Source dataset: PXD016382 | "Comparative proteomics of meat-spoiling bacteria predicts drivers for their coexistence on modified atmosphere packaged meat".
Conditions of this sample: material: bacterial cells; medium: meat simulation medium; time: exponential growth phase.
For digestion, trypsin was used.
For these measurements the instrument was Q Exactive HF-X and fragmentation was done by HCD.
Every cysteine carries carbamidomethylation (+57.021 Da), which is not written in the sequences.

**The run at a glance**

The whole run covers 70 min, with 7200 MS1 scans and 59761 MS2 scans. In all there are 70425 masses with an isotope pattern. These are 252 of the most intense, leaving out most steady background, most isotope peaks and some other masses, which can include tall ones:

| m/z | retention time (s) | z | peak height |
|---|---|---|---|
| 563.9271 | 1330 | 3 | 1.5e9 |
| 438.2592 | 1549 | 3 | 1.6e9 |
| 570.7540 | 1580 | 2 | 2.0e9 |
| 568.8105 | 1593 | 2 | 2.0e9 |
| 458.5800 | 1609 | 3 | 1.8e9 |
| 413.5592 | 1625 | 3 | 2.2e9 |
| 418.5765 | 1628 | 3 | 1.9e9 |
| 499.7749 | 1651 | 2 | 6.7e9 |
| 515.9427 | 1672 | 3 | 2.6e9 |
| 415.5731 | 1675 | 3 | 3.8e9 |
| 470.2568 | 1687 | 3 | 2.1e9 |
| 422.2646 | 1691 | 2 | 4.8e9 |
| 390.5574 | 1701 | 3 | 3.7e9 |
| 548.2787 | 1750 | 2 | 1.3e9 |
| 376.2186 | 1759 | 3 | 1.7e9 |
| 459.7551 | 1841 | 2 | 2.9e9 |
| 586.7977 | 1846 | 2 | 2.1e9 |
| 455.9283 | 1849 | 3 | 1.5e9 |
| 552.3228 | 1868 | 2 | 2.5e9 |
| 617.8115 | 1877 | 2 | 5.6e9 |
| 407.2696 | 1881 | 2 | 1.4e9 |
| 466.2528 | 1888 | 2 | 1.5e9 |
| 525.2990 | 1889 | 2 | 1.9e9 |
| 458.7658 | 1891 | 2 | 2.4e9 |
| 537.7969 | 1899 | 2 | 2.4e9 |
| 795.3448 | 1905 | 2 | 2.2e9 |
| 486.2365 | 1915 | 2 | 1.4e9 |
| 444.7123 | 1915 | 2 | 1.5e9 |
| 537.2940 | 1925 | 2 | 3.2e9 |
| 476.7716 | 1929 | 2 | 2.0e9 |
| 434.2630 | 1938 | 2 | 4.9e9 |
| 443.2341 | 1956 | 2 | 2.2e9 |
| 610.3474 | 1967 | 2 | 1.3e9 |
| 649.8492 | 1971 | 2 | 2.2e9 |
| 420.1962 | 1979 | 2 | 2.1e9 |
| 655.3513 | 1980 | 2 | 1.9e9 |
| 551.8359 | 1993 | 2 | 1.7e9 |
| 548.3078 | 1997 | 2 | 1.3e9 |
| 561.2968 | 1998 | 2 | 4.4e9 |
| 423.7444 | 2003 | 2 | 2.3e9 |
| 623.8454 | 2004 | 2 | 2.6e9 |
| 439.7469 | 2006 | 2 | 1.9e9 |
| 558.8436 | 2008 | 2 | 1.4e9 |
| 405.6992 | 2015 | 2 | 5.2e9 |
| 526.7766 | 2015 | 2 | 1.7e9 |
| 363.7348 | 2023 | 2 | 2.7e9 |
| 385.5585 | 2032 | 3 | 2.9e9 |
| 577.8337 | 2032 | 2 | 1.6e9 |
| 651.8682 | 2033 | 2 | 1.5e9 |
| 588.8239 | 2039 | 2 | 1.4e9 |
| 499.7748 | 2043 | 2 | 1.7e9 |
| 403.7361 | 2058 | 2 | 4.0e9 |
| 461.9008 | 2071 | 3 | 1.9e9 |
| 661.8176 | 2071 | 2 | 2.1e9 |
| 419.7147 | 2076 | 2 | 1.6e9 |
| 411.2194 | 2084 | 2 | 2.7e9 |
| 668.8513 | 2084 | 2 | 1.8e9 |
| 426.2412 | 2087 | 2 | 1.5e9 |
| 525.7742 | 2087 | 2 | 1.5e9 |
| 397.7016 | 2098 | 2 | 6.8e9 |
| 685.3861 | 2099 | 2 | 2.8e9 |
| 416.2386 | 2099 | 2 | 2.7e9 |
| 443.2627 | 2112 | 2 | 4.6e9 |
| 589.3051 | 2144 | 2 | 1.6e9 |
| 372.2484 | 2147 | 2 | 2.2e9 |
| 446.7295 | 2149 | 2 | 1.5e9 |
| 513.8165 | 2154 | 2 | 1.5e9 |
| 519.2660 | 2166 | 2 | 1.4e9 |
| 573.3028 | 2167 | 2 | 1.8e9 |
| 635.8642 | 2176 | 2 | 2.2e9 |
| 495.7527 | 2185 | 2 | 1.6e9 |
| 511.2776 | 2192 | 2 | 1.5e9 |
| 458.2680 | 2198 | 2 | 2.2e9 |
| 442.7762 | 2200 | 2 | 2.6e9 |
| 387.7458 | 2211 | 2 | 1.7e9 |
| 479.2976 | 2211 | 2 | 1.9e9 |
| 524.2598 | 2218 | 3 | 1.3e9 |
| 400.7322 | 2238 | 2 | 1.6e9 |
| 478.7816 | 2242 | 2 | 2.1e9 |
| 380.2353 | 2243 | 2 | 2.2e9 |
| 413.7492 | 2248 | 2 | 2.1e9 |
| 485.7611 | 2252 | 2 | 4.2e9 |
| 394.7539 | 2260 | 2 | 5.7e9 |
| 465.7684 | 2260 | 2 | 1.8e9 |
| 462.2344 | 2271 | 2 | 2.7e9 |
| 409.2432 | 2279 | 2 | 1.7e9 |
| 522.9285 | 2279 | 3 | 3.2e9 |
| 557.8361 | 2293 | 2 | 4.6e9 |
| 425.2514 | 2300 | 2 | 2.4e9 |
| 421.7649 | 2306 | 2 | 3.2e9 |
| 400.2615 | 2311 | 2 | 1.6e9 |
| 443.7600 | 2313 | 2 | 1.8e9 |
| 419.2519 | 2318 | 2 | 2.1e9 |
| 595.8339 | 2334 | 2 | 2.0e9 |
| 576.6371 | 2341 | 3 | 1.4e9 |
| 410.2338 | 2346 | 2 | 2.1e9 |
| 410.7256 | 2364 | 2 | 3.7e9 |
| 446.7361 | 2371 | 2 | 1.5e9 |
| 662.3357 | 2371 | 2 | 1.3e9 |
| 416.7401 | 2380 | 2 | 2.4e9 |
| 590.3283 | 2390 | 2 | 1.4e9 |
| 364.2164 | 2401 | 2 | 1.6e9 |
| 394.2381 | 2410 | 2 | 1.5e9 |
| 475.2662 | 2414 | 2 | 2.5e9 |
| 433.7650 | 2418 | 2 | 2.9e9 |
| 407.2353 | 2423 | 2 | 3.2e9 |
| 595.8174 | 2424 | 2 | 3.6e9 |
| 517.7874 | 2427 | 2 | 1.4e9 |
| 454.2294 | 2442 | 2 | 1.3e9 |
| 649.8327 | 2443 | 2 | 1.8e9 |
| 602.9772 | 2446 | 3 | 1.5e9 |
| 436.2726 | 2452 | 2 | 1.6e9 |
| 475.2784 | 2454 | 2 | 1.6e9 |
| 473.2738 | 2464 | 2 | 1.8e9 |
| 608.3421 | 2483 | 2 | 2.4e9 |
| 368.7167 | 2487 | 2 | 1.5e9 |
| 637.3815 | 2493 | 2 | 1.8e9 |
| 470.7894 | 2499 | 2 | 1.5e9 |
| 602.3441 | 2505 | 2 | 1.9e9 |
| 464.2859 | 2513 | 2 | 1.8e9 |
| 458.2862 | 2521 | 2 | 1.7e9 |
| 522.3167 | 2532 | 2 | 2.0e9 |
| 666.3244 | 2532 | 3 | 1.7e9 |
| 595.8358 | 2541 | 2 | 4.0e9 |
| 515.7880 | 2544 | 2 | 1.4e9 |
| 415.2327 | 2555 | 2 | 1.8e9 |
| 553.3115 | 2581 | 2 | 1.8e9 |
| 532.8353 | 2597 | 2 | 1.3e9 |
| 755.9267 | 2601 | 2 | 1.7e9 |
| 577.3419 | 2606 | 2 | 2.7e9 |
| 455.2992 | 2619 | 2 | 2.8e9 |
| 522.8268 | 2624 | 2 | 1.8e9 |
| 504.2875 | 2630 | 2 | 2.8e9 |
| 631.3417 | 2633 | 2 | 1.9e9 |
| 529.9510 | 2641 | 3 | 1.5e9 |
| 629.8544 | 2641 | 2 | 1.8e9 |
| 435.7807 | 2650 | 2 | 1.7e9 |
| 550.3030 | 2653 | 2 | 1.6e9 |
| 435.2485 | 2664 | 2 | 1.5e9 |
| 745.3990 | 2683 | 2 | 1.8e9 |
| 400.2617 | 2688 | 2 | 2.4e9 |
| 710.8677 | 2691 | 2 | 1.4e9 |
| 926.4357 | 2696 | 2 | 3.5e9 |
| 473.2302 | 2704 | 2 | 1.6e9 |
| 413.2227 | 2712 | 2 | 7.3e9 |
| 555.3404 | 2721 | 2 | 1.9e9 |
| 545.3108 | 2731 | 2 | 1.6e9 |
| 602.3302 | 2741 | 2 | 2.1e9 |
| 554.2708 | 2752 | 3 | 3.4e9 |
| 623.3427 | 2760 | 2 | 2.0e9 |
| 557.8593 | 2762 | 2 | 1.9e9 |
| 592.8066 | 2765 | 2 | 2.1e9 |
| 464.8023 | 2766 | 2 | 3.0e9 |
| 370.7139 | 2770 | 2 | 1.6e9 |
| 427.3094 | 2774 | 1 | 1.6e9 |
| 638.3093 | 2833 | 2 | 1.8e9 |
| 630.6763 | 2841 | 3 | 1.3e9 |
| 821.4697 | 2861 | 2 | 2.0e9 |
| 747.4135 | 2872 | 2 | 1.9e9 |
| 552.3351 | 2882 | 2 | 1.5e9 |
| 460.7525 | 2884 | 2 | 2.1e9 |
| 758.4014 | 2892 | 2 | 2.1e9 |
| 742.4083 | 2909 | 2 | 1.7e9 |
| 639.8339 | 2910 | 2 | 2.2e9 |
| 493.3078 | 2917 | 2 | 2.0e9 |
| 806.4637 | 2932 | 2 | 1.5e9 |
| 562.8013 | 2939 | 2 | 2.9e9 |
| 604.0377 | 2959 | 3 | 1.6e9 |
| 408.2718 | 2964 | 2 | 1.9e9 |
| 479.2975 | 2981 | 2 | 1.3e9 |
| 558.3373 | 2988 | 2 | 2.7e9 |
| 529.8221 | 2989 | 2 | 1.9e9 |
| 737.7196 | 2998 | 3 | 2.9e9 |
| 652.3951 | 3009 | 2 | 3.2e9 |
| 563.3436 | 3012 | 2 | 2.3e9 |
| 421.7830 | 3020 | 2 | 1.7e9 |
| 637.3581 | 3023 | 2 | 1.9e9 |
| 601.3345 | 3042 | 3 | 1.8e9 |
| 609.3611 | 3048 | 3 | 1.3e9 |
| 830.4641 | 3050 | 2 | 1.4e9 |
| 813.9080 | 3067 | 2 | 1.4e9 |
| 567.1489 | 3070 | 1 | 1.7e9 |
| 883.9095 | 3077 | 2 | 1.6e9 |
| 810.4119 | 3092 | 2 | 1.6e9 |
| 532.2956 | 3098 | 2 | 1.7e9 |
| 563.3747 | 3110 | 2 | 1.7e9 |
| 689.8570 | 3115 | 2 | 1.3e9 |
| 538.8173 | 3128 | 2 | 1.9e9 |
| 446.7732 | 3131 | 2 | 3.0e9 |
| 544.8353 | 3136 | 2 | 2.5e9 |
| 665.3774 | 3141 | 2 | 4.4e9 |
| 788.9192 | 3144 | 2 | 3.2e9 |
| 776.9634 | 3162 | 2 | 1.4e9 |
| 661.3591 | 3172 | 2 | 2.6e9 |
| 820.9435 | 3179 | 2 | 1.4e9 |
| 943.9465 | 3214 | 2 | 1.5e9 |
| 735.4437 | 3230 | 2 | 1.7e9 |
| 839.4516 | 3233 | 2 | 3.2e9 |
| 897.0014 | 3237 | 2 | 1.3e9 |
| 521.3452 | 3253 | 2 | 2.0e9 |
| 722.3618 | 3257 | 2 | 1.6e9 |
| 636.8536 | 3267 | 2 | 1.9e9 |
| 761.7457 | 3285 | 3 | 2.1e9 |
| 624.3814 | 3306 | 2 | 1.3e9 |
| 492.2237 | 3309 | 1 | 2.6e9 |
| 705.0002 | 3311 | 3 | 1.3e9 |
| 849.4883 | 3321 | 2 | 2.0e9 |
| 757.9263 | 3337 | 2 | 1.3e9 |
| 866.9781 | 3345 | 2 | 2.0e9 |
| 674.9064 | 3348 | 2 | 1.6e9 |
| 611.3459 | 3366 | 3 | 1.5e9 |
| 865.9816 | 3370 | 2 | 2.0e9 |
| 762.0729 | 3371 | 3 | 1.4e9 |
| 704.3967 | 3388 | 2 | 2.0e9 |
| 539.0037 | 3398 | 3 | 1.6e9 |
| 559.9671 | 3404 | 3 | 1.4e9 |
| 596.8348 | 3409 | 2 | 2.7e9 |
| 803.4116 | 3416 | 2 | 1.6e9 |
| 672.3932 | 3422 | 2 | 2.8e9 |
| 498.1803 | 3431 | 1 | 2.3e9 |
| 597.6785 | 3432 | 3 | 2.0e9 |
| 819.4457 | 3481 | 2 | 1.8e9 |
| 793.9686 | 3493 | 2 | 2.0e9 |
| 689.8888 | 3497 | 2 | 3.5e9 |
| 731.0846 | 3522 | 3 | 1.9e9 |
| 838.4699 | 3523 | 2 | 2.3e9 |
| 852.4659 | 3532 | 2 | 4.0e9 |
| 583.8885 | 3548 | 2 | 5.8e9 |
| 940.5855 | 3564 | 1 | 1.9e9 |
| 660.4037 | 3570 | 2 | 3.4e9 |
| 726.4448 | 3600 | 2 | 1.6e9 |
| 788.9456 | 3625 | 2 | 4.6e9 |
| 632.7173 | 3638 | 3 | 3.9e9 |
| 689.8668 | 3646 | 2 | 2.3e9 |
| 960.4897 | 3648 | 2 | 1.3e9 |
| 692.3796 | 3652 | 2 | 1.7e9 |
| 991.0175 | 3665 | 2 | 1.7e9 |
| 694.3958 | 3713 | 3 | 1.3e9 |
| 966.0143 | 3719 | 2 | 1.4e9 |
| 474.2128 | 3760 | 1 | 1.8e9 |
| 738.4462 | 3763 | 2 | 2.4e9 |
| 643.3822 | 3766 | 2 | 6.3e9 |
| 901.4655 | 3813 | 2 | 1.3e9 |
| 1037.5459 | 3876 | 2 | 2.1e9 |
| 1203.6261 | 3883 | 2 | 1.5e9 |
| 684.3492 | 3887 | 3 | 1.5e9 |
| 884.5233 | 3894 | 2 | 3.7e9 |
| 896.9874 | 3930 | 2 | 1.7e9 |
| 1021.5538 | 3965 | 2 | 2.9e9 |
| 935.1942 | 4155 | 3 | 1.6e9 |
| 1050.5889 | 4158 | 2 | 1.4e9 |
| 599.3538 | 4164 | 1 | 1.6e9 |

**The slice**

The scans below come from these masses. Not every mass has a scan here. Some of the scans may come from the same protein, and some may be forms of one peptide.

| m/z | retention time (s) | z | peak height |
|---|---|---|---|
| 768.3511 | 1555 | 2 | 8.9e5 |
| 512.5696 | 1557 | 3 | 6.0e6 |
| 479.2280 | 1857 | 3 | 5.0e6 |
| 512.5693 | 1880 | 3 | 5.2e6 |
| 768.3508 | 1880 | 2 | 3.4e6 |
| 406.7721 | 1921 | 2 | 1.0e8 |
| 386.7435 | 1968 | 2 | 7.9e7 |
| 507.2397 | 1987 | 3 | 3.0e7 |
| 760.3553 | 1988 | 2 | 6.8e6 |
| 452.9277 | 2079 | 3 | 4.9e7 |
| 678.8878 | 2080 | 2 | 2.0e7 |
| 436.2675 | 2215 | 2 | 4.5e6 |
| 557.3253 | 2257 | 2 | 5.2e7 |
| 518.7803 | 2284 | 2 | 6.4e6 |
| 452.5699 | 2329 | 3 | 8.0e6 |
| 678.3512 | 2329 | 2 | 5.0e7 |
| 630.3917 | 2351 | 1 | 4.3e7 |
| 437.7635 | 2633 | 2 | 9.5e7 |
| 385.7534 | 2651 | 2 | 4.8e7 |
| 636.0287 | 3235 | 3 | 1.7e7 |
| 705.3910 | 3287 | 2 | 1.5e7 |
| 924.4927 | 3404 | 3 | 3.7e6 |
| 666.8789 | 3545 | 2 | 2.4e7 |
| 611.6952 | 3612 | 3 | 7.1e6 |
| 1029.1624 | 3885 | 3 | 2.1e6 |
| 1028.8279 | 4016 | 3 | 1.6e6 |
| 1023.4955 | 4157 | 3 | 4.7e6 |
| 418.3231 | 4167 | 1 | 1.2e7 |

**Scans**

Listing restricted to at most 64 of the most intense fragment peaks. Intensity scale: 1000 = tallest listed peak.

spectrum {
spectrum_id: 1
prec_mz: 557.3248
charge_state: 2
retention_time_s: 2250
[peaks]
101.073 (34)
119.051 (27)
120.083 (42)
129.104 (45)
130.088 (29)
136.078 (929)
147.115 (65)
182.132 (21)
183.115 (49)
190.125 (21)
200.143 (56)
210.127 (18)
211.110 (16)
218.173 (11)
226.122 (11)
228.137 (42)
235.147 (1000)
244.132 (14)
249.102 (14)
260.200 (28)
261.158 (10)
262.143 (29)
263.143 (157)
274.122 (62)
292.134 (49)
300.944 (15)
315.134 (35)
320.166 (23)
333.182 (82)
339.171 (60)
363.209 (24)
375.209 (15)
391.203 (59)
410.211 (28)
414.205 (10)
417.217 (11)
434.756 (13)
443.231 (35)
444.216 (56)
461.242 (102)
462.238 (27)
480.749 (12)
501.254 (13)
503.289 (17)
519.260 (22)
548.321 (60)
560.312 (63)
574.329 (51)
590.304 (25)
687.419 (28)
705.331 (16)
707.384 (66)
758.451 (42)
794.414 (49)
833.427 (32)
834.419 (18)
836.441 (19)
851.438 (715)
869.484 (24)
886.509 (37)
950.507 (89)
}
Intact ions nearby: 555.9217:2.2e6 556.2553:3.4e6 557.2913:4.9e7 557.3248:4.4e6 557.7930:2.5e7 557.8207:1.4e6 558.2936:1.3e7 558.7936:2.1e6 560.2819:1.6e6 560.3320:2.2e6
Putative IDs:
- QVQAIANEIK, almost certain, 99%
Marked peaks: y1 at 147.115; y2 at 260.200; y4 at 503.289; y5 at 574.329; y6 at 687.419; y7 at 758.451; y8 at 886.509; b2 at 228.137; y1-H2O at 129.104; y1-NH3 at 130.088; y8-NH3 at 869.484; y8-H2O++ at 434.756; b2-H2O at 210.127; b2-NH3 at 211.110; b3-NH3 at 339.171; b4-NH3 at 410.211; b8-H2O at 836.441; b9-NH3 at 950.507; a1 at 101.073; a2 at 200.143; p-H2O++ at 548.321
Looks chimeric with: YVGSFVQADK/2 at m/z 557.29, with y2 at 262.143; b2 at 263.143; b3 at 320.166; y3 at 333.182; y4 at 461.242; y5 at 560.312; y6 at 707.384; y7 at 794.414; y8 at 851.438

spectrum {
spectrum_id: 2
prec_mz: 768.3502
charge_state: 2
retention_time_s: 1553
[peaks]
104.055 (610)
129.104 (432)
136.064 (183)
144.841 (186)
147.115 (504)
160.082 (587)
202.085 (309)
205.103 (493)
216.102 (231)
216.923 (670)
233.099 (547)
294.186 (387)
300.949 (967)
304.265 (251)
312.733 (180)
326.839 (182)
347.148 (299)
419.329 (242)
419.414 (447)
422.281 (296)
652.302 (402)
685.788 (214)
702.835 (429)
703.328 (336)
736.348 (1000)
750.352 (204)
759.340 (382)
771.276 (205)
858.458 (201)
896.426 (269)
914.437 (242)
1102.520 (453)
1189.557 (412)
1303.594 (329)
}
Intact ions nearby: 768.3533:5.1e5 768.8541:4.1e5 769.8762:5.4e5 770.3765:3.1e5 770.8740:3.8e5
Putative IDs:
- MTNSSTEM(ox)TDKFK, almost certain, 99%
Marked peaks: y1 at 147.115; y2 at 294.186; y3 at 422.281; y7 at 914.437; y9 at 1102.520; y10 at 1189.557; y11 at 1303.594; y11++ at 652.302; y12++ at 702.835; b2 at 233.099; b3 at 347.148; y1-H2O at 129.104; y7-H2O at 896.426; a2 at 205.103; p-CH4SO++ at 736.348; p-H2O++ at 759.340; internal NS at 202.085; internal TN at 216.102; M immonium at 104.055

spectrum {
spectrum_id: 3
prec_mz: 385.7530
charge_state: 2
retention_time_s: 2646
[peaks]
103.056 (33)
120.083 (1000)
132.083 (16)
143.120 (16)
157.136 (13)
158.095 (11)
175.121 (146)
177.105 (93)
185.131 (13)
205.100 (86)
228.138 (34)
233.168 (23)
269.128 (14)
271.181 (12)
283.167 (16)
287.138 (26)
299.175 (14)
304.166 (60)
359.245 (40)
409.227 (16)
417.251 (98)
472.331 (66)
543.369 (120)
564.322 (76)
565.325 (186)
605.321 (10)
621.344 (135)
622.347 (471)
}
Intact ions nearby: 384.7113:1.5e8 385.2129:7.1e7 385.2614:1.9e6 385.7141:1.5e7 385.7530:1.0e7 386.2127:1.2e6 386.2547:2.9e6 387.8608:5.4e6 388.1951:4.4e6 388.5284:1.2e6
Putative IDs:
- GGIALAIR, highly likely, 90%
Marked peaks: y1 at 175.121; y3 at 359.245; y4 at 472.331; y5 at 543.369; b3 at 228.138; b4 at 299.175; y1-NH3 at 158.095; y2-NH3 at 271.181

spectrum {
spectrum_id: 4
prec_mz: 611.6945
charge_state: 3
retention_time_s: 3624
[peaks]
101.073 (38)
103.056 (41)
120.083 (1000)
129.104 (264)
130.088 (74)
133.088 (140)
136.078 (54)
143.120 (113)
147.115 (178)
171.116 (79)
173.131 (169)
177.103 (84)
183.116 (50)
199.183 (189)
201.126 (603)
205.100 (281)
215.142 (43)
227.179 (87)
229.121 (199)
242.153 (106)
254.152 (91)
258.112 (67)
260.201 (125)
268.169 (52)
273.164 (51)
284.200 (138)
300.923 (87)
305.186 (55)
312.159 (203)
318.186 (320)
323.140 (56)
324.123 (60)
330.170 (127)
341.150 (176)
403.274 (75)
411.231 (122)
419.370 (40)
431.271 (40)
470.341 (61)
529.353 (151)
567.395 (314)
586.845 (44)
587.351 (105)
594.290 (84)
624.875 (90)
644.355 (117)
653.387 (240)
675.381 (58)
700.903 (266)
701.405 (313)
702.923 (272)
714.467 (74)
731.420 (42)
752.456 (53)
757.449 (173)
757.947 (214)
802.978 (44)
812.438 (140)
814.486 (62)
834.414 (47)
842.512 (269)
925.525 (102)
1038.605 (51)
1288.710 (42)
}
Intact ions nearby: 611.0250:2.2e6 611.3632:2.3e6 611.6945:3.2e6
Putative IDs:
- DLTVVGPLLLHIQETGK, almost certain, 99%
Marked peaks: y1 at 147.115; y3 at 305.186; y6 at 675.381; y7 at 812.438; y8 at 925.525; y9 at 1038.605; y11++ at 624.875; y12++ at 653.387; y13++ at 702.923; y14++ at 752.456; y15++ at 802.978; b2 at 229.121; b3 at 330.170; y1-H2O at 129.104; y1-NH3 at 130.088; b3-H2O at 312.159; b4-H2O at 411.231; a2 at 201.126; internal VGP at 254.152; internal GPL at 268.169; Q immonium at 101.073

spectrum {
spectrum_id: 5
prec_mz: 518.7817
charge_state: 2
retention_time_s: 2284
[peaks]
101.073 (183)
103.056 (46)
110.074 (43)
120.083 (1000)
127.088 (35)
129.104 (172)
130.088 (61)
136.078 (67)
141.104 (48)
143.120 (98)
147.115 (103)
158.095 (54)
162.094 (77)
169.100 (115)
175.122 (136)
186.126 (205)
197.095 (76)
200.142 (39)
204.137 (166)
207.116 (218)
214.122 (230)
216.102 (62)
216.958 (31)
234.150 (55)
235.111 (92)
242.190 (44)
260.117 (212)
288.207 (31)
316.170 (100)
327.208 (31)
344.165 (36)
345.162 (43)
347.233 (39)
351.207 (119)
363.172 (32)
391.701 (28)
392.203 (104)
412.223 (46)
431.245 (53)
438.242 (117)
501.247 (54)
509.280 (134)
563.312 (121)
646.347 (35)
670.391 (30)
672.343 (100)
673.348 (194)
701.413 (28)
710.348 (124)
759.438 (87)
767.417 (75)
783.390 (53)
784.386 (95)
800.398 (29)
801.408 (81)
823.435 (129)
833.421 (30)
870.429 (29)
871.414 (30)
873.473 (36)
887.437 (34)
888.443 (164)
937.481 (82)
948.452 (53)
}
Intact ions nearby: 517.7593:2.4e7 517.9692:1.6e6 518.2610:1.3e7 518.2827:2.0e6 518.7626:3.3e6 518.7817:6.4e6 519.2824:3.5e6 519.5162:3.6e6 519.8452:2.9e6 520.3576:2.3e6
Putative IDs:
- VNLM(ox)SELSK, highly likely, 90%
Marked peaks: y1 at 147.115; y2 at 234.150; y3 at 347.233; y5 at 563.312; y6 at 710.348; y7 at 823.435; y7++ at 412.223; y8 at 937.481; b2 at 214.122; b3 at 327.208; y1-H2O at 129.104; y1-NH3 at 130.088; y6-CH4SO at 646.347; y7-CH4SO at 759.438; b2-NH3 at 197.095; a2 at 186.126

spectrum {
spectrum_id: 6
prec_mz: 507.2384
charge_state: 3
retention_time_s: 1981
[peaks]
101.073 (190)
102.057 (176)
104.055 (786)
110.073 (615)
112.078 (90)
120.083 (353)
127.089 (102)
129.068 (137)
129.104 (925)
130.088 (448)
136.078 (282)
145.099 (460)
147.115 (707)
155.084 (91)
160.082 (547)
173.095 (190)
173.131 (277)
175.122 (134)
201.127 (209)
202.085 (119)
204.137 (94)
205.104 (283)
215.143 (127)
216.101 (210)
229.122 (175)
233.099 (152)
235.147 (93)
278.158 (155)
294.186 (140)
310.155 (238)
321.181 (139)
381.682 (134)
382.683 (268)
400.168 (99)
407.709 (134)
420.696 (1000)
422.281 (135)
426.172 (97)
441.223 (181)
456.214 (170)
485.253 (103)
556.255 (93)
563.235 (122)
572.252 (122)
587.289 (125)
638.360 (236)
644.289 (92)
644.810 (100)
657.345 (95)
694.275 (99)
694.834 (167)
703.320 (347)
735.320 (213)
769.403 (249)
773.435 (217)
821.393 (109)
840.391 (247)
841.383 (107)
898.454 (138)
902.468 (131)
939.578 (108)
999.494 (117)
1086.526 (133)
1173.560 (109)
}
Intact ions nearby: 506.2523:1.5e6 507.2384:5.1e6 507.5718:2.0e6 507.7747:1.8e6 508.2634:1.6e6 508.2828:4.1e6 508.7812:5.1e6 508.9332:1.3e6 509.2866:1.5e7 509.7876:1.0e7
Relative to scan 2, the neutral mass is about 15.99 Da lighter. Shared peaks include that scan's b2, y1, y2 and y3. Shifted by that mass, divided by the ion's charge: scan 2's y7 to 898.454, y9 to 1086.526, y10 to 1173.560, y12++ to 694.834.
Putative IDs:
- MTNSSTEMTDKFK, almost certain, 99%
Marked peaks: y1 at 147.115; y2 at 294.186; y3 at 422.281; y5 at 638.360; y6 at 769.403; y7 at 898.454; y8 at 999.494; y9 at 1086.526; y10 at 1173.560; y10++ at 587.289; y12++ at 694.834; b2 at 233.099; y1-H2O at 129.104; y1-NH3 at 130.088; a2 at 205.104; E immonium at 102.057; M immonium at 104.055; F immonium at 120.083
Looks chimeric with: TAHFDYMK/2 at m/z 506.74, with b2 at 173.095; y2 at 278.158; b3 at 310.155; y3 at 441.223; y4 at 556.255; b5 at 572.252; y5 at 703.320; b6 at 735.320

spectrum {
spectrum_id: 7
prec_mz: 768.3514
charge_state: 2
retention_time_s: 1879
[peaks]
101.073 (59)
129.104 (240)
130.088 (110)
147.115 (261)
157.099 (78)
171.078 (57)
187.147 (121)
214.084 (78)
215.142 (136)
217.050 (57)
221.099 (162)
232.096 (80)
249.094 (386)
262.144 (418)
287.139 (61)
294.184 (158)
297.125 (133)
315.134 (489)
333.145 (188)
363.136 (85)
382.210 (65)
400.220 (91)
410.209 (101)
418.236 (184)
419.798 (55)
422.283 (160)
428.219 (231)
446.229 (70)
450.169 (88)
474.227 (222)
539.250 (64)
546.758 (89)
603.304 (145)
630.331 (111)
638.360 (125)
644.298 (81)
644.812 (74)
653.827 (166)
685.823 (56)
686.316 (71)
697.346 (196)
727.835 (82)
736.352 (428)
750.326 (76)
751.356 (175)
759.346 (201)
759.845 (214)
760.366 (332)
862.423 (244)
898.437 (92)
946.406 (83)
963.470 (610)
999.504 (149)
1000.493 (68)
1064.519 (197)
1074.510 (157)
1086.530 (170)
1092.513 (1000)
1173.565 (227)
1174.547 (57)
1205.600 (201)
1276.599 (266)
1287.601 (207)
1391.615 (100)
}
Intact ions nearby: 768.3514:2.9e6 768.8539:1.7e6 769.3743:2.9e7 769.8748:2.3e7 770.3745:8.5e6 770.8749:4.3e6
Same precursor as scan 2, but 5 min later. A modification may sit on another residue here, which would move the fragments between the two sites. Recurring here: that scan's y1, y2 and y3.
Putative IDs:
- M(ox)TNSSTEMTDKFK, almost certain, 99%
Marked peaks: y1 at 147.115; y2 at 294.184; y3 at 422.283; y5 at 638.360; y7 at 898.437; y8 at 999.504; y9 at 1086.530; y10 at 1173.565; y11 at 1287.601; y11++ at 644.298; b2 at 249.094; b3 at 363.136; b4 at 450.169; y1-H2O at 129.104; y1-NH3 at 130.088; y12-H2O++ at 685.823; y12-NH3++ at 686.316; a2 at 221.099; p-CH4SO++ at 736.352; p-H2O++ at 759.346; p-NH3++ at 759.845

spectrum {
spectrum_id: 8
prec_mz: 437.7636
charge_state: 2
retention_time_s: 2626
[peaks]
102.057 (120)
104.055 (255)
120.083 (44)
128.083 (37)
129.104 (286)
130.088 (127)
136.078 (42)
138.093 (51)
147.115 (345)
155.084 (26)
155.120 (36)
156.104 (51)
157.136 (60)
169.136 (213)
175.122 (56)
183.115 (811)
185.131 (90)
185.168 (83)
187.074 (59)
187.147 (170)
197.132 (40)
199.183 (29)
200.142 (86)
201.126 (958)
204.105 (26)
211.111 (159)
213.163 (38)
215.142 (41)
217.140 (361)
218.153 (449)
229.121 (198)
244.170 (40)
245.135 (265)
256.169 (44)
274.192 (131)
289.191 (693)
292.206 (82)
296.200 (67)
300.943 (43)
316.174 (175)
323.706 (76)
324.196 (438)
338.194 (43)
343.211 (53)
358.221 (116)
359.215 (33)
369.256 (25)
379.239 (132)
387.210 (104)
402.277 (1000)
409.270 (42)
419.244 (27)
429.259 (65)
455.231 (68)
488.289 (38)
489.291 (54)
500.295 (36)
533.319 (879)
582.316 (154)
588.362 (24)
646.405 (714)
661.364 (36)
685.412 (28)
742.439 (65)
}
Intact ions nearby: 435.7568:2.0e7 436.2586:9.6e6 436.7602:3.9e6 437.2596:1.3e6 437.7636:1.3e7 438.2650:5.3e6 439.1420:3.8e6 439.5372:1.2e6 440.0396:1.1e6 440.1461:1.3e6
Putative IDs:
- EVLMLAAK, almost certain, 99%
Marked peaks: y1 at 147.115; y2 at 218.153; y3 at 289.191; y4 at 402.277; y5 at 533.319; y6 at 646.405; y6++ at 323.706; b2 at 229.121; y1-H2O at 129.104; y1-NH3 at 130.088; y2-H2O at 200.142; b2-H2O at 211.111; b3-H2O at 324.196; a1 at 102.057; a2 at 201.126; internal LA-CO at 157.136; internal LA at 185.131; internal VL-CO at 185.168; internal VL at 213.163; internal LM-CO at 217.140; internal LM at 245.135; internal LAA at 256.169; internal MLA at 316.174; internal LML at 358.221; internal MLAA at 387.210; internal LMLA at 429.259; M immonium at 104.055

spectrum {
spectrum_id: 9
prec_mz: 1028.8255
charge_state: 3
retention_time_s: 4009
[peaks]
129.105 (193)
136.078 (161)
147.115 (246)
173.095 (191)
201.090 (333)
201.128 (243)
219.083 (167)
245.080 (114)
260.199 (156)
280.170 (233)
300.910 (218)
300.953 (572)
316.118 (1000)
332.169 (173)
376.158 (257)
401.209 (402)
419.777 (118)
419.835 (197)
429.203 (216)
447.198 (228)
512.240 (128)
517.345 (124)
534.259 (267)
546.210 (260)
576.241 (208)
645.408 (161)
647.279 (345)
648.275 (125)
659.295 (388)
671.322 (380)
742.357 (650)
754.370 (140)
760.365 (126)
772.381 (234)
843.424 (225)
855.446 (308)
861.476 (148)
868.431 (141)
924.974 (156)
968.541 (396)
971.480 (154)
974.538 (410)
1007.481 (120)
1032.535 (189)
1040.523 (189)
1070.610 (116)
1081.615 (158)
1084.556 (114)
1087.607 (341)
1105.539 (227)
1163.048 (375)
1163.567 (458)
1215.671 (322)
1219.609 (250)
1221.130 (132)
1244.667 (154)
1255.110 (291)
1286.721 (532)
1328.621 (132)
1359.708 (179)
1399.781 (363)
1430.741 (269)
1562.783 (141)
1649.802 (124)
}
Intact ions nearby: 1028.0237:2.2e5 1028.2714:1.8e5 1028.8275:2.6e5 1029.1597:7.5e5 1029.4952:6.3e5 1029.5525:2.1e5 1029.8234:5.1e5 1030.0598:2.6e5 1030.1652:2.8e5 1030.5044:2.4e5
Putative IDs:
- AEDIM(ox)ALDMTELSSMADYILIAHGNSEK, almost certain, 99%
Marked peaks: y1 at 147.115; y5 at 534.259; y6 at 671.322; y7 at 742.357; y8 at 855.446; y10 at 1081.615; y12 at 1359.708; y13 at 1430.741; y16++ at 868.431; y17++ at 924.974; y20++ at 1105.539; y21++ at 1163.048; y22++ at 1219.609; y23++ at 1255.110; b2 at 201.090; b3 at 316.118; b4 at 429.203; b5 at 576.241; b6 at 647.279; b7 at 760.365; y1-H2O at 129.105; b5-CH4SO at 512.240; a2 at 173.095; a4 at 401.209; internal LS at 201.128; internal M(ox)A at 219.083; internal ED at 245.080; internal IM(ox)A at 332.169; internal DIM(ox) at 376.158; internal DIM(ox)A at 447.198; Y immonium at 136.078

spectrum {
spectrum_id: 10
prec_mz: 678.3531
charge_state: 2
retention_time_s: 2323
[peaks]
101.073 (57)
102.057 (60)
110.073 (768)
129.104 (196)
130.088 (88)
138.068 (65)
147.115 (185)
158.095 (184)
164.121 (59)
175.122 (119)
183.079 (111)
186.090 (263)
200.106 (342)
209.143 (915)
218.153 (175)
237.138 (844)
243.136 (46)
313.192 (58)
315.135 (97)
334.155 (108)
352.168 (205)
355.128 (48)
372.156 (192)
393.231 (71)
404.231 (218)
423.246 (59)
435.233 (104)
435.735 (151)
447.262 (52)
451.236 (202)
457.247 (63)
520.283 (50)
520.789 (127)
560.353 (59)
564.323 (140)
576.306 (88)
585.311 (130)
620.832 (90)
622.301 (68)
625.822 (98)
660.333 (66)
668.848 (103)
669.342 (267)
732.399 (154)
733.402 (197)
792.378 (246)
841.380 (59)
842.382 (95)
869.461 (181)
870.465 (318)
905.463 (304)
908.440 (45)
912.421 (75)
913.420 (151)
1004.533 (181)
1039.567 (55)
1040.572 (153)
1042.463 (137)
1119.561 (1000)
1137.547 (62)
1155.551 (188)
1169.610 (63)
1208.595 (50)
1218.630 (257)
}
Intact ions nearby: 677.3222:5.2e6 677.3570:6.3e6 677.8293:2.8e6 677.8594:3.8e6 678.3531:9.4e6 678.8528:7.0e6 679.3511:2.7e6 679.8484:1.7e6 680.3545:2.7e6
Putative IDs:
- HVDVLICDTAGR, almost certain, 99%
Marked peaks: y1 at 175.122; y4 at 404.231; y7 at 792.378; y8 at 905.463; y9 at 1004.533; y10 at 1119.561; y11 at 1218.630; b2 at 237.138; b3 at 352.168; b4 at 451.236; b5 at 564.323; y1-NH3 at 158.095; b3-H2O at 334.155; a2 at 209.143; p-H2O++ at 669.342; H immonium at 110.073

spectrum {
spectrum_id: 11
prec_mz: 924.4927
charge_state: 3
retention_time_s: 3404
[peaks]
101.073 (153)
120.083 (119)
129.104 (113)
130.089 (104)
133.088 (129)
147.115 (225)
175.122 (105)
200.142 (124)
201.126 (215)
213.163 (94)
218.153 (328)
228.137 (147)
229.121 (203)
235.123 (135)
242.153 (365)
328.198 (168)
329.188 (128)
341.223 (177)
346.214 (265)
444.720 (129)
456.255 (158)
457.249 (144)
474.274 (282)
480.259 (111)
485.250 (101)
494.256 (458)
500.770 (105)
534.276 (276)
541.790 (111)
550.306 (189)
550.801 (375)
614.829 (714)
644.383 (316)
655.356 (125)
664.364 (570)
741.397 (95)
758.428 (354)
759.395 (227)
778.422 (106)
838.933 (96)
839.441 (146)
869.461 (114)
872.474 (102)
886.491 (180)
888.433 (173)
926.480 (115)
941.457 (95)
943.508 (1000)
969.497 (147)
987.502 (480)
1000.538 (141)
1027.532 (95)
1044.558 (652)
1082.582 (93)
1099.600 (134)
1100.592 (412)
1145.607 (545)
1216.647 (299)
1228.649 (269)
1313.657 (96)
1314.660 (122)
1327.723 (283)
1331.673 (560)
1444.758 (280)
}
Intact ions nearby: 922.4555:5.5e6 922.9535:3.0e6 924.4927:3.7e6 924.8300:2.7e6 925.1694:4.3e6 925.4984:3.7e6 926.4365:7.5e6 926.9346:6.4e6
Putative IDs:
- EVPHAPQEVLQVIDATTGQNGLQQAK, almost certain, 99%
Marked peaks: y1 at 147.115; y2 at 218.153; y3 at 346.214; y4 at 474.274; y6 at 644.383; y7 at 758.428; y8 at 886.491; y9 at 943.508; y10 at 1044.558; y11 at 1145.607; y12 at 1216.647; y13 at 1331.673; y14 at 1444.758; b2 at 229.121; b5 at 534.276; b7 at 759.395; b8 at 888.433; b8++ at 444.720; b9 at 987.502; b9++ at 494.256; b10 at 1100.592; b10++ at 550.801; b11 at 1228.649; b11++ at 614.829; b12 at 1327.723; b12++ at 664.364; b14++ at 778.422; y1-H2O at 129.104; y1-NH3 at 130.089; y2-H2O at 200.142; y3-NH3 at 329.188; y4-NH3 at 457.249; y7-NH3 at 741.397; y8-NH3 at 869.461; y9-NH3 at 926.480; y10-NH3 at 1027.532; y13-H2O at 1313.657; b9-H2O at 969.497; b9-H2O++ at 485.250; b10-H2O at 1082.582; b10-H2O++ at 541.790; b12-H2O++ at 655.356; a2 at 201.126; internal VL at 213.163; internal QV at 228.137; internal PH at 235.123; internal LQ at 242.153; internal VLQ at 341.223; internal QVID at 456.255; Q immonium at 101.073; y13-H2O M+1 at 1314.660

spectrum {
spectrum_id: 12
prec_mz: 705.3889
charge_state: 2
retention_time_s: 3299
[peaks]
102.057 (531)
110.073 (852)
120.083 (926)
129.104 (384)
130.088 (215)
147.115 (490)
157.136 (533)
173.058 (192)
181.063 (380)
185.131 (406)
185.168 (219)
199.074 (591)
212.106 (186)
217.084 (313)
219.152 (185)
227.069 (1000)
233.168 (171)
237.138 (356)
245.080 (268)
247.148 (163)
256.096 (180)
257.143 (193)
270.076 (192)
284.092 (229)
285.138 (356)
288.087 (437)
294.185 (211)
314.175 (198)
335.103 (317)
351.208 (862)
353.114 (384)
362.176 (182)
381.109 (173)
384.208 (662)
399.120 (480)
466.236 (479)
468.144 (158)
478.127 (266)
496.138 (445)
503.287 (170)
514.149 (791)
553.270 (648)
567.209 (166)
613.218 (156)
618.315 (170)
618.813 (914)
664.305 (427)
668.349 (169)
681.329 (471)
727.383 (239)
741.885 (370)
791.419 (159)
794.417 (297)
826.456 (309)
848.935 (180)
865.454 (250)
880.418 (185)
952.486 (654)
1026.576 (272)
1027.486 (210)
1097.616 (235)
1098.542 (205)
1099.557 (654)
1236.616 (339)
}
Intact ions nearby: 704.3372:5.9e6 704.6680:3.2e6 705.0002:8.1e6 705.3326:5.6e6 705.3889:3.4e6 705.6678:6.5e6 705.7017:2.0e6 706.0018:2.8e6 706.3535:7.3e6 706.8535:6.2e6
Putative IDs:
- NPTASIVFLYER, highly likely, 90%
Marked peaks: y5 at 727.383; y6 at 826.456; y8 at 1026.576; y9 at 1097.616; b2 at 212.106; E immonium at 102.057; F immonium at 120.083
Looks chimeric with: EDGDDVFVHFSAIQSDGFK/3 at m/z 705.00, with y1 at 147.115; b2 at 245.080; y2 at 294.185; y3 at 351.208; y4 at 466.236; y5 at 553.270; y6 at 681.329; y7 at 794.417; y8 at 865.454; y9 at 952.486; y10 at 1099.557; y11 at 1236.616

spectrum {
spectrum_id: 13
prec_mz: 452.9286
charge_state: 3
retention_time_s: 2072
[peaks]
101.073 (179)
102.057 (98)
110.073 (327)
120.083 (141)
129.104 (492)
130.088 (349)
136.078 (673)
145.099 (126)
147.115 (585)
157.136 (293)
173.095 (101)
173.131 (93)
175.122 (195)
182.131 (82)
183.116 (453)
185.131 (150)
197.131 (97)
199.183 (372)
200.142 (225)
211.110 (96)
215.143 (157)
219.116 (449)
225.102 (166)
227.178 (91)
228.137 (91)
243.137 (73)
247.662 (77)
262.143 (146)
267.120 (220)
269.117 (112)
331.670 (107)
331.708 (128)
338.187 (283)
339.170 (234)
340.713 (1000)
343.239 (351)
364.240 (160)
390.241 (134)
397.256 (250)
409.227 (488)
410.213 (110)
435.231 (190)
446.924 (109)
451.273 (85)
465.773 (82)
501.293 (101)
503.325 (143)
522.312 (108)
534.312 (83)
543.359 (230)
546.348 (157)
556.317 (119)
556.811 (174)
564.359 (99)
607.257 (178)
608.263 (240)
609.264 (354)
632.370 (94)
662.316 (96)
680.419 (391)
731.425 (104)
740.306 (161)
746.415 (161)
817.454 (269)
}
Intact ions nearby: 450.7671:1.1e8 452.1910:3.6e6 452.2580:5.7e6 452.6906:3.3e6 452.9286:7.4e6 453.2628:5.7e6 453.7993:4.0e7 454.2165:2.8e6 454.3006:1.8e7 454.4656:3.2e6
Against scan 1, the neutral mass is about 243.13 Da heavier. The peaks in common include scan 1's b2 and y1. Moved by the same mass: scan 1's y2 to 503.325 (y4 here), y4 to 746.415 (y6 here), y5 to 817.454 (y7 here).
Putative IDs:
- QVQAIANEIKDK, almost certain, 99%
Marked peaks: y1 at 147.115; y2 at 262.143; y3 at 390.241; y4 at 503.325; y5 at 632.370; y6 at 746.415; y7 at 817.454; y7++ at 409.227; y8++ at 465.773; y9++ at 501.293; b2 at 228.137; y1-H2O at 129.104; y1-NH3 at 130.088; y10-H2O++ at 556.317; y10-NH3++ at 556.811; b2-NH3 at 211.110; b3-H2O at 338.187; b3-NH3 at 339.170; b4-NH3 at 410.213; b5-H2O at 522.312; a1 at 101.073; a2 at 200.142; p-H2O+++ at 446.924; E immonium at 102.057
Looks chimeric with: LLHSIPVK/2 at m/z 453.80, with b2 at 227.178; y3 at 343.239; b3 at 364.240; b4 at 451.273; y5 at 543.359; b5 at 564.359; y6 at 680.419

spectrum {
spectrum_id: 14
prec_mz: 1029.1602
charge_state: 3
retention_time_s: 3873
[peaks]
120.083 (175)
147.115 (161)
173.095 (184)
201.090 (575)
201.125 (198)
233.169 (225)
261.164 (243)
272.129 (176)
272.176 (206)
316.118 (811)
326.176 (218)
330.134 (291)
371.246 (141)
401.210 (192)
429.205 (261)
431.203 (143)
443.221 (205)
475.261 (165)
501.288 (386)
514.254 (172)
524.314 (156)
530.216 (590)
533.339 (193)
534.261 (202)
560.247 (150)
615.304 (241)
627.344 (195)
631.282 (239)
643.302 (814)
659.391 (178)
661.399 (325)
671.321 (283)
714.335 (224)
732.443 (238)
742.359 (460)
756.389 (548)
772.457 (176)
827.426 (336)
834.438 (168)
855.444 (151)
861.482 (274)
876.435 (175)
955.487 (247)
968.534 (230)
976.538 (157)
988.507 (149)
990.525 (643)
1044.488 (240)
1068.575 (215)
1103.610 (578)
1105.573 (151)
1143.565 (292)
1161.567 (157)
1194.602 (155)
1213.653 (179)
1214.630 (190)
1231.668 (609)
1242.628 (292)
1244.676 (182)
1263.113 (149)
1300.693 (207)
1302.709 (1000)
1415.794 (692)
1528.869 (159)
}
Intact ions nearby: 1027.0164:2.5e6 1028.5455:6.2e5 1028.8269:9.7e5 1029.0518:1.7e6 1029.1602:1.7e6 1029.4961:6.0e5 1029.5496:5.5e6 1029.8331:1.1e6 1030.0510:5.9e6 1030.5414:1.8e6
Putative IDs:
- AEDIMALDMTELSSM(ox)ADYILIAHGNSEK at M+1, highly likely, 85%
- AEDIMALDM(ox)TELSSMADYILIAHGNSEK at M+1, less likely, 5%
Positional isomers that this scan does not fully resolve.
Marked peaks for the first candidate: y1 at 147.115; y5 at 534.261; y6 at 671.321; y7 at 742.359; y8 at 855.444; y9 at 968.534; y11 at 1244.676; y16++ at 876.435; y23++ at 1263.113; b2 at 201.090; b3 at 316.118; b4 at 429.205; b5 at 560.247; b6 at 631.282; a2 at 173.095; a4 at 401.210; internal DIMA at 431.203

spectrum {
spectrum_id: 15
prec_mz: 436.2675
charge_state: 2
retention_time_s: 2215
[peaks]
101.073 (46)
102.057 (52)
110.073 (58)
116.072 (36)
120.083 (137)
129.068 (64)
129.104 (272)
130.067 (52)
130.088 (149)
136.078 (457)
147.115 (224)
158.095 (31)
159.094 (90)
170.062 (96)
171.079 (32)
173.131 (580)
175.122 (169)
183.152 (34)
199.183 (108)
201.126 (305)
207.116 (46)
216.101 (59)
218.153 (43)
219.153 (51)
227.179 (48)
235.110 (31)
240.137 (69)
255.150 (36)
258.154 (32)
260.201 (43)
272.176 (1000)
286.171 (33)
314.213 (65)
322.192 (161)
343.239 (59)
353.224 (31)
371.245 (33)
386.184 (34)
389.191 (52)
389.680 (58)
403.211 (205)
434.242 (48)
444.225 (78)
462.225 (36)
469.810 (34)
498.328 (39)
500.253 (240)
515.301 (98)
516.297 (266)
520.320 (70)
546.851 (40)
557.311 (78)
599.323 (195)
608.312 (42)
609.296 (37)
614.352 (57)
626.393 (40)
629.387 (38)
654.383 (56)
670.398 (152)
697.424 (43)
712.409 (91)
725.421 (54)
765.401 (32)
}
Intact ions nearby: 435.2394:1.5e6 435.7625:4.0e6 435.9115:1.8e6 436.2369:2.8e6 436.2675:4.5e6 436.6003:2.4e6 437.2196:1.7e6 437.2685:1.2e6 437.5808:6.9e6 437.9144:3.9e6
Putative IDs:
- TRLPWAK, about even, 45%
- TVIIGDPR at M+1, less likely, 10%
More than one sequence is compatible with the scan.
Marked peaks for the first candidate: y1 at 147.115; y2 at 218.153; b3 at 371.245; b5 at 654.383; b6 at 725.421; y1-H2O at 129.104; y1-NH3 at 130.088; y2-NH3 at 201.126; a6 at 697.424; W immonium at 159.094

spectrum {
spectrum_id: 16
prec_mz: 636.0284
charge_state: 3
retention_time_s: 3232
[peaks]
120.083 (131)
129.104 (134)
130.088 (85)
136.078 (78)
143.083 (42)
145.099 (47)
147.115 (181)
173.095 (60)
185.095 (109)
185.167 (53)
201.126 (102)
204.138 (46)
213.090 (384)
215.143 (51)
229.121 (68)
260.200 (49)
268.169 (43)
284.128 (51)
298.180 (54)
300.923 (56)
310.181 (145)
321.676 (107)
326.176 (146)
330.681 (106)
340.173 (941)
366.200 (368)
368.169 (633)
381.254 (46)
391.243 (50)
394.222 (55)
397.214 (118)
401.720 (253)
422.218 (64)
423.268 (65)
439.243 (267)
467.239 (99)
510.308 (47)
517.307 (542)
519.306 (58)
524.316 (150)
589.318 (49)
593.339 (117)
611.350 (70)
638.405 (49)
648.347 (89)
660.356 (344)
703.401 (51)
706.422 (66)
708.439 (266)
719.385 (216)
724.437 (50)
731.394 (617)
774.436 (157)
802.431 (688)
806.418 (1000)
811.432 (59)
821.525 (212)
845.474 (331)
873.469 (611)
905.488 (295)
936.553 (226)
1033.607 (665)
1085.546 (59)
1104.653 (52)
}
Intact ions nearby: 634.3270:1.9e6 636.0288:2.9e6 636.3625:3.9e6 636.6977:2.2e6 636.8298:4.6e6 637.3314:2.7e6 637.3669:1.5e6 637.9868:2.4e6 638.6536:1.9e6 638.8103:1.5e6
Putative IDs:
- RPSFTAAAAPDIALTLYK, almost certain, 99%
Marked peaks: y1 at 147.115; y2 at 310.181; y3 at 423.268; y4 at 524.316; y6 at 708.439; y7 at 821.525; y8 at 936.553; y9 at 1033.607; y9++ at 517.307; y10 at 1104.653; b5 at 589.318; b6 at 660.356; b6++ at 330.681; b7 at 731.394; b7++ at 366.200; b8 at 802.431; b8++ at 401.720; b9 at 873.469; b11 at 1085.546; y1-H2O at 129.104; y1-NH3 at 130.088; y15-H2O++ at 774.436; b6-H2O++ at 321.676; a7 at 703.401; a9 at 845.474; internal AA at 143.083; internal TA-CO at 145.099; internal TA at 173.095; internal PS at 185.095; internal DI-CO at 201.126; internal PD at 213.090; internal LT at 215.143; internal DI at 229.121; internal APD at 284.128; internal PDI at 326.176; internal APDI at 397.214; internal PDIALT at 611.350; F immonium at 120.083; Y immonium at 136.078

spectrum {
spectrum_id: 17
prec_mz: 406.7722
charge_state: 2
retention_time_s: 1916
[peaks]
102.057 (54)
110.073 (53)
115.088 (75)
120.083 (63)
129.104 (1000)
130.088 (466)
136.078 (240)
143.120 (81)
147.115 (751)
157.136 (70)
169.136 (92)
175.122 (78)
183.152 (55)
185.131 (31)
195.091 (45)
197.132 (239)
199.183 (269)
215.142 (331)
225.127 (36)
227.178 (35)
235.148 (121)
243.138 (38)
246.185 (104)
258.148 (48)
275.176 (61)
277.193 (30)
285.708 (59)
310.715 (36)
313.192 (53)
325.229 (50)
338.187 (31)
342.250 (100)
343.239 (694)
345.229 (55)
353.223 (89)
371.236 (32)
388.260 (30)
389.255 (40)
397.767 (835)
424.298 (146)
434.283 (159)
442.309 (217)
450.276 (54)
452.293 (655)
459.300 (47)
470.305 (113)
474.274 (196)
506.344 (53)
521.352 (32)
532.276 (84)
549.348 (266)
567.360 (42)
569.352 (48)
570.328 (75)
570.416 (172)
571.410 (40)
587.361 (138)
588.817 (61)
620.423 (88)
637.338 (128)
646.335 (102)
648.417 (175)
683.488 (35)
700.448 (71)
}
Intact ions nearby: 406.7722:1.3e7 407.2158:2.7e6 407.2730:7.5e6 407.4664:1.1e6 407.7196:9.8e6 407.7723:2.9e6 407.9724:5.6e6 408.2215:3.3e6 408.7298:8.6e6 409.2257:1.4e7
Putative IDs:
- ELKVPVK, almost certain, 99%
Marked peaks: y1 at 147.115; y2 at 246.185; y3 at 343.239; y4 at 442.309; y5++ at 285.708; y6 at 683.488; y6++ at 342.250; b2 at 243.138; b3 at 371.236; b4 at 470.305; b5 at 567.360; y1-H2O at 129.104; y1-NH3 at 130.088; y3-H2O at 325.229; y4-H2O at 424.298; y5-NH3++ at 277.193; b2-H2O at 225.127; b3-H2O at 353.223; b4-H2O at 452.293; b5-H2O at 549.348; b5-H2O++ at 275.176; b6-H2O at 648.417; a1 at 102.057; a2 at 215.142; p-H2O++ at 397.767; internal VP-CO at 169.136; internal VP at 197.132
Looks chimeric with: IIQAIQK/2 at m/z 407.27, with b2 at 227.178; y3 at 388.260; y4 at 459.300; y5 at 587.361; y6 at 700.448

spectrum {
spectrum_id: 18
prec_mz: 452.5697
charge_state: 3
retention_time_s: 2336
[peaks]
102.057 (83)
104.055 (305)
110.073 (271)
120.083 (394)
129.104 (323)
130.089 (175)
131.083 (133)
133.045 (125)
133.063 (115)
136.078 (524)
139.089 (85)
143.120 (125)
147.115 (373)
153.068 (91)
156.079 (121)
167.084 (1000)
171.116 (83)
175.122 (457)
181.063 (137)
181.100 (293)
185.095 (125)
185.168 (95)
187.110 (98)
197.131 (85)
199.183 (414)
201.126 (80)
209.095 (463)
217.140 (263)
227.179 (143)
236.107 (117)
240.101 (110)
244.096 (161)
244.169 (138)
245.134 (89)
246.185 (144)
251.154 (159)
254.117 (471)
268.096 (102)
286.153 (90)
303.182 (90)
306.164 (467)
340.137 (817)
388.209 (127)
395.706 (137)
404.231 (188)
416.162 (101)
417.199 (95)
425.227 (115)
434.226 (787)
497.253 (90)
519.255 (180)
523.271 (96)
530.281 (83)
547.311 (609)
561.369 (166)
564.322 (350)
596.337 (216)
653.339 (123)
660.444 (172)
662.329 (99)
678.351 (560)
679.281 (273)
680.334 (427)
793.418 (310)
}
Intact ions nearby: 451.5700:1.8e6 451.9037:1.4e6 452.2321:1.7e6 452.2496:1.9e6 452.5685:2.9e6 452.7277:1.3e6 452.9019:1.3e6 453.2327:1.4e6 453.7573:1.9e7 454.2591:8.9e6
The same neutral mass as scan 10, in a different charge state and at about the same time. Shared peaks include that scan's b5, y1 and y4.
Putative IDs:
- HVDVLICDTAGR, highly likely, 90%
Marked peaks: y1 at 175.122; y3 at 303.182; y4 at 404.231; y5 at 519.255; b5 at 564.322; y3-NH3 at 286.153; p++ at 678.351; H immonium at 110.073; C(cam) immonium at 133.045

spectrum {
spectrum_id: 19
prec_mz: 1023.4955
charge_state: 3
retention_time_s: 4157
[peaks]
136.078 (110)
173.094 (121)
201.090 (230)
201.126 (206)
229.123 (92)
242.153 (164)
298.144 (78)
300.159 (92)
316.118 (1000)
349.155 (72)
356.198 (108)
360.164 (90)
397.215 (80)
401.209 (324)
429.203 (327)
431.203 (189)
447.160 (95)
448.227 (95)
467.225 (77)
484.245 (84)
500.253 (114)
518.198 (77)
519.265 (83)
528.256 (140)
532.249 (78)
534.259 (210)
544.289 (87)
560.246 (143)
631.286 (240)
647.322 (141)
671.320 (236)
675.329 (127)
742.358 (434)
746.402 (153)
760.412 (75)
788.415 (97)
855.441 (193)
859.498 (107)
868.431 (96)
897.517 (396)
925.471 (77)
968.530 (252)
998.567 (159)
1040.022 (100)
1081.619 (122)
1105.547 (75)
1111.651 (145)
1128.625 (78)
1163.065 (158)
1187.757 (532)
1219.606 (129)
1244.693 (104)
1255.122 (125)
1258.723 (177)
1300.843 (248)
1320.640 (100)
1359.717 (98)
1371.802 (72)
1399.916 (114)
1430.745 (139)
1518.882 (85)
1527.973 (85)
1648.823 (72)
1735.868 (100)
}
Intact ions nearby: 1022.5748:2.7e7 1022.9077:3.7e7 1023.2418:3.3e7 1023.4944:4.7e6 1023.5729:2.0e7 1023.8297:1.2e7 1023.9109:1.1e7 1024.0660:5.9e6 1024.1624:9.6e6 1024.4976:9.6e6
Against scan 9, the neutral mass is about 15.99 Da lighter. The peaks in common include scan 9's y10, y12, y13, y16++, y20++, y21++, y22++ and y23++. Shifted by that mass: scan 9's b5 to 560.246, b6 to 631.286.
Putative IDs:
- AEDIMALDMTELSSMADYILIAHGNSEK, almost certain, 99%
Marked peaks: y5 at 534.259; y6 at 671.320; y7 at 742.358; y8 at 855.441; y9 at 968.530; y10 at 1081.619; y11 at 1244.693; y12 at 1359.717; y13 at 1430.745; y15 at 1648.823; y16 at 1735.868; y16++ at 868.431; y19++ at 1040.022; y20++ at 1105.547; y21++ at 1163.065; y22++ at 1219.606; y23++ at 1255.122; y24++ at 1320.640; b2 at 201.090; b3 at 316.118; b4 at 429.203; b5 at 560.246; b6 at 631.286; a2 at 173.094; a4 at 401.209; a5 at 532.249; internal LS at 201.126; internal DI at 229.123; internal ALD at 300.159; internal DIM at 360.164; internal DIMA at 431.203; Y immonium at 136.078

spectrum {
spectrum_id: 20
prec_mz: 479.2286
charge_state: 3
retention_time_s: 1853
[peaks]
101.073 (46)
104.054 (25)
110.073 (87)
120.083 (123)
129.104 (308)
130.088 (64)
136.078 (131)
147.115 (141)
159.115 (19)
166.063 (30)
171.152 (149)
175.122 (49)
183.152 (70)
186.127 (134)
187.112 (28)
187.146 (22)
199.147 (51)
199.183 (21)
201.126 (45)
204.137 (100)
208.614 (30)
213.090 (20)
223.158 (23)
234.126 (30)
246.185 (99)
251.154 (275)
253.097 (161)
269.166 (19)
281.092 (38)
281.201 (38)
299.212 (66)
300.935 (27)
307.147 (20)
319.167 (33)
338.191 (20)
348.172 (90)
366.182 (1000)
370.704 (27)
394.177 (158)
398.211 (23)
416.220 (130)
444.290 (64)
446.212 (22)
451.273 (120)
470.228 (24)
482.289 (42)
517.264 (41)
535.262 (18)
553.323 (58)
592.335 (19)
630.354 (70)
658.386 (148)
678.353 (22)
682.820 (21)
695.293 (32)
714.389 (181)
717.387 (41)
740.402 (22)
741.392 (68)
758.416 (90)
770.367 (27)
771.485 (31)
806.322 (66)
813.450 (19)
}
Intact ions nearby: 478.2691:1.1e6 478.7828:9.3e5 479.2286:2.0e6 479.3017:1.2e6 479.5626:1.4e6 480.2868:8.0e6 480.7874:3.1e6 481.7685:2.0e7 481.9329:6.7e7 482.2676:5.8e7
Putative IDs: no reliable match

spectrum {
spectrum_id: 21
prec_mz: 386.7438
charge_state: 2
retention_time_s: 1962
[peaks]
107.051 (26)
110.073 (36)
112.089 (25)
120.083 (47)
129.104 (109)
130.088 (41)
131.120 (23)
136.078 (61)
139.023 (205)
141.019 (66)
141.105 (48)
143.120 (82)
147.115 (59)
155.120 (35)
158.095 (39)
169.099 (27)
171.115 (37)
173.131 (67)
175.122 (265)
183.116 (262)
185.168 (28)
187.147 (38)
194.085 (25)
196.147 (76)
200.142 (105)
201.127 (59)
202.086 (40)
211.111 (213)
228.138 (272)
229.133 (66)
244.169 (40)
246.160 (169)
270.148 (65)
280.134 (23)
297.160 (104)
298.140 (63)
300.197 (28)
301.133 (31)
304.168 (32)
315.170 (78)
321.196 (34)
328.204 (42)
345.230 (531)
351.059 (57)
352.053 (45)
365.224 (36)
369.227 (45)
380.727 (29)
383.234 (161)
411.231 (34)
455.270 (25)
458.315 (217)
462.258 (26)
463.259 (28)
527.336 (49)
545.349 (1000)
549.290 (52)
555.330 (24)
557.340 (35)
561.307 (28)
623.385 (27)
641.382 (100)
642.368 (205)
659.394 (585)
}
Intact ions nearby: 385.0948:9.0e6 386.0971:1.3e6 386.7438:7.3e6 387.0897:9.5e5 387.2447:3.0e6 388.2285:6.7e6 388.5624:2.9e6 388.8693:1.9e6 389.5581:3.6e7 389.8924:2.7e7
Putative IDs:
- LNSLVAR, almost certain, 99%
Marked peaks: y1 at 175.122; y2 at 246.160; y3 at 345.230; y4 at 458.315; y5 at 545.349; y6 at 659.394; b2 at 228.138; b3 at 315.170; y1-NH3 at 158.095; y2-NH3 at 229.133; y3-NH3 at 328.204; y5-H2O at 527.336; y6-H2O at 641.382; y6-NH3 at 642.368; y6-H2O++ at 321.196; b2-NH3 at 211.111; b3-H2O at 297.160; b3-NH3 at 298.140; b4-NH3 at 411.231; a2 at 200.142; internal VA-CO at 143.120; internal VA at 171.115; internal SL-CO at 173.131; internal SL-H2O at 183.116; internal SL at 201.127; internal NS at 202.086; internal SLV at 300.197; R-NH3 immonium at 112.089

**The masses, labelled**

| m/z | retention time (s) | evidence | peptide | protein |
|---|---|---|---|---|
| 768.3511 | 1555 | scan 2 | MTNSSTEM(ox)TDKFK | ftsY |
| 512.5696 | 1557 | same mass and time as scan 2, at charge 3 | MTNSSTEM(ox)TDKFK | ftsY |
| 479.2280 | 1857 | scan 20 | unassigned | - |
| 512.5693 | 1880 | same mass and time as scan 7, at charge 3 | M(ox)TNSSTEMTDKFK | ftsY |
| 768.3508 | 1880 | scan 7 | M(ox)TNSSTEMTDKFK | ftsY |
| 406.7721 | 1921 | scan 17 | ELKVPVK | ftsY |
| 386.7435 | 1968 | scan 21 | LNSLVAR | ftsY |
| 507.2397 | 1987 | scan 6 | MTNSSTEMTDKFK | ftsY |
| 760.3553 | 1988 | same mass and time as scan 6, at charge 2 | MTNSSTEMTDKFK | ftsY |
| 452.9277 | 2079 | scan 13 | QVQAIANEIKDK | rsfS |
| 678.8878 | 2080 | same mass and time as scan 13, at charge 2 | QVQAIANEIKDK | rsfS |
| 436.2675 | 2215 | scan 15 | TRLPWAK (only a guess) | DNA alkylation repair protein (A0A291BXL2), if the peptide is right |
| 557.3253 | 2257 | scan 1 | QVQAIANEIK | rsfS |
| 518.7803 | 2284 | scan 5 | VNLM(ox)SELSK | ftsY |
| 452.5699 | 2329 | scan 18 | HVDVLICDTAGR | ftsY |
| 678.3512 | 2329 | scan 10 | HVDVLICDTAGR | ftsY |
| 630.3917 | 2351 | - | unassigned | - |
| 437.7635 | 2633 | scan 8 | EVLMLAAK | rsfS |
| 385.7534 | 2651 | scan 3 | GGIALAIR | ftsY |
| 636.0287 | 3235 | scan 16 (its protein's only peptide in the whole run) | RPSFTAAAAPDIALTLYK | dtd (rests on one peptide) |
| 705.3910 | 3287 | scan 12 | NPTASIVFLYER | CDP-glycerol--glycerophosphate glycerophosphotransferase (A0A1D2LZD3) |
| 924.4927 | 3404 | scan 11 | EVPHAPQEVLQVIDATTGQNGLQQAK | ftsY |
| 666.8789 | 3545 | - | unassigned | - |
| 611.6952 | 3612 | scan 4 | DLTVVGPLLLHIQETGK | DNA alkylation repair protein (A0A291BXL2) |
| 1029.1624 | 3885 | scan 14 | AEDIMALDMTELSSM(ox)ADYILIAHGNSEK at M+1 (site uncertain) | rsfS |
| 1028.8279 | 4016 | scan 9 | AEDIM(ox)ALDMTELSSMADYILIAHGNSEK | rsfS |
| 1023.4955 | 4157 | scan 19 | AEDIMALDMTELSSMADYILIAHGNSEK | rsfS |
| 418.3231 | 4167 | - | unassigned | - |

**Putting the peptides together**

- Scans 1, 8, 9, 13, 14 and 19: 4 peptides of Ribosomal silencing factor RsfS (rsfS, A0A2X0QDF1). These scans cover residues 6-13 and 20-59 of its 118 residues.
- Scans 2, 3, 5, 6, 7, 10, 11, 17, 18 and 21: 7 peptides of Signal recognition particle receptor FtsY (ftsY, A0A1D2KXM9). These scans cover residues 11-23, 37-43, 202-213, 218-226, 234-259, 281-288 and 290-296 of its 330 residues.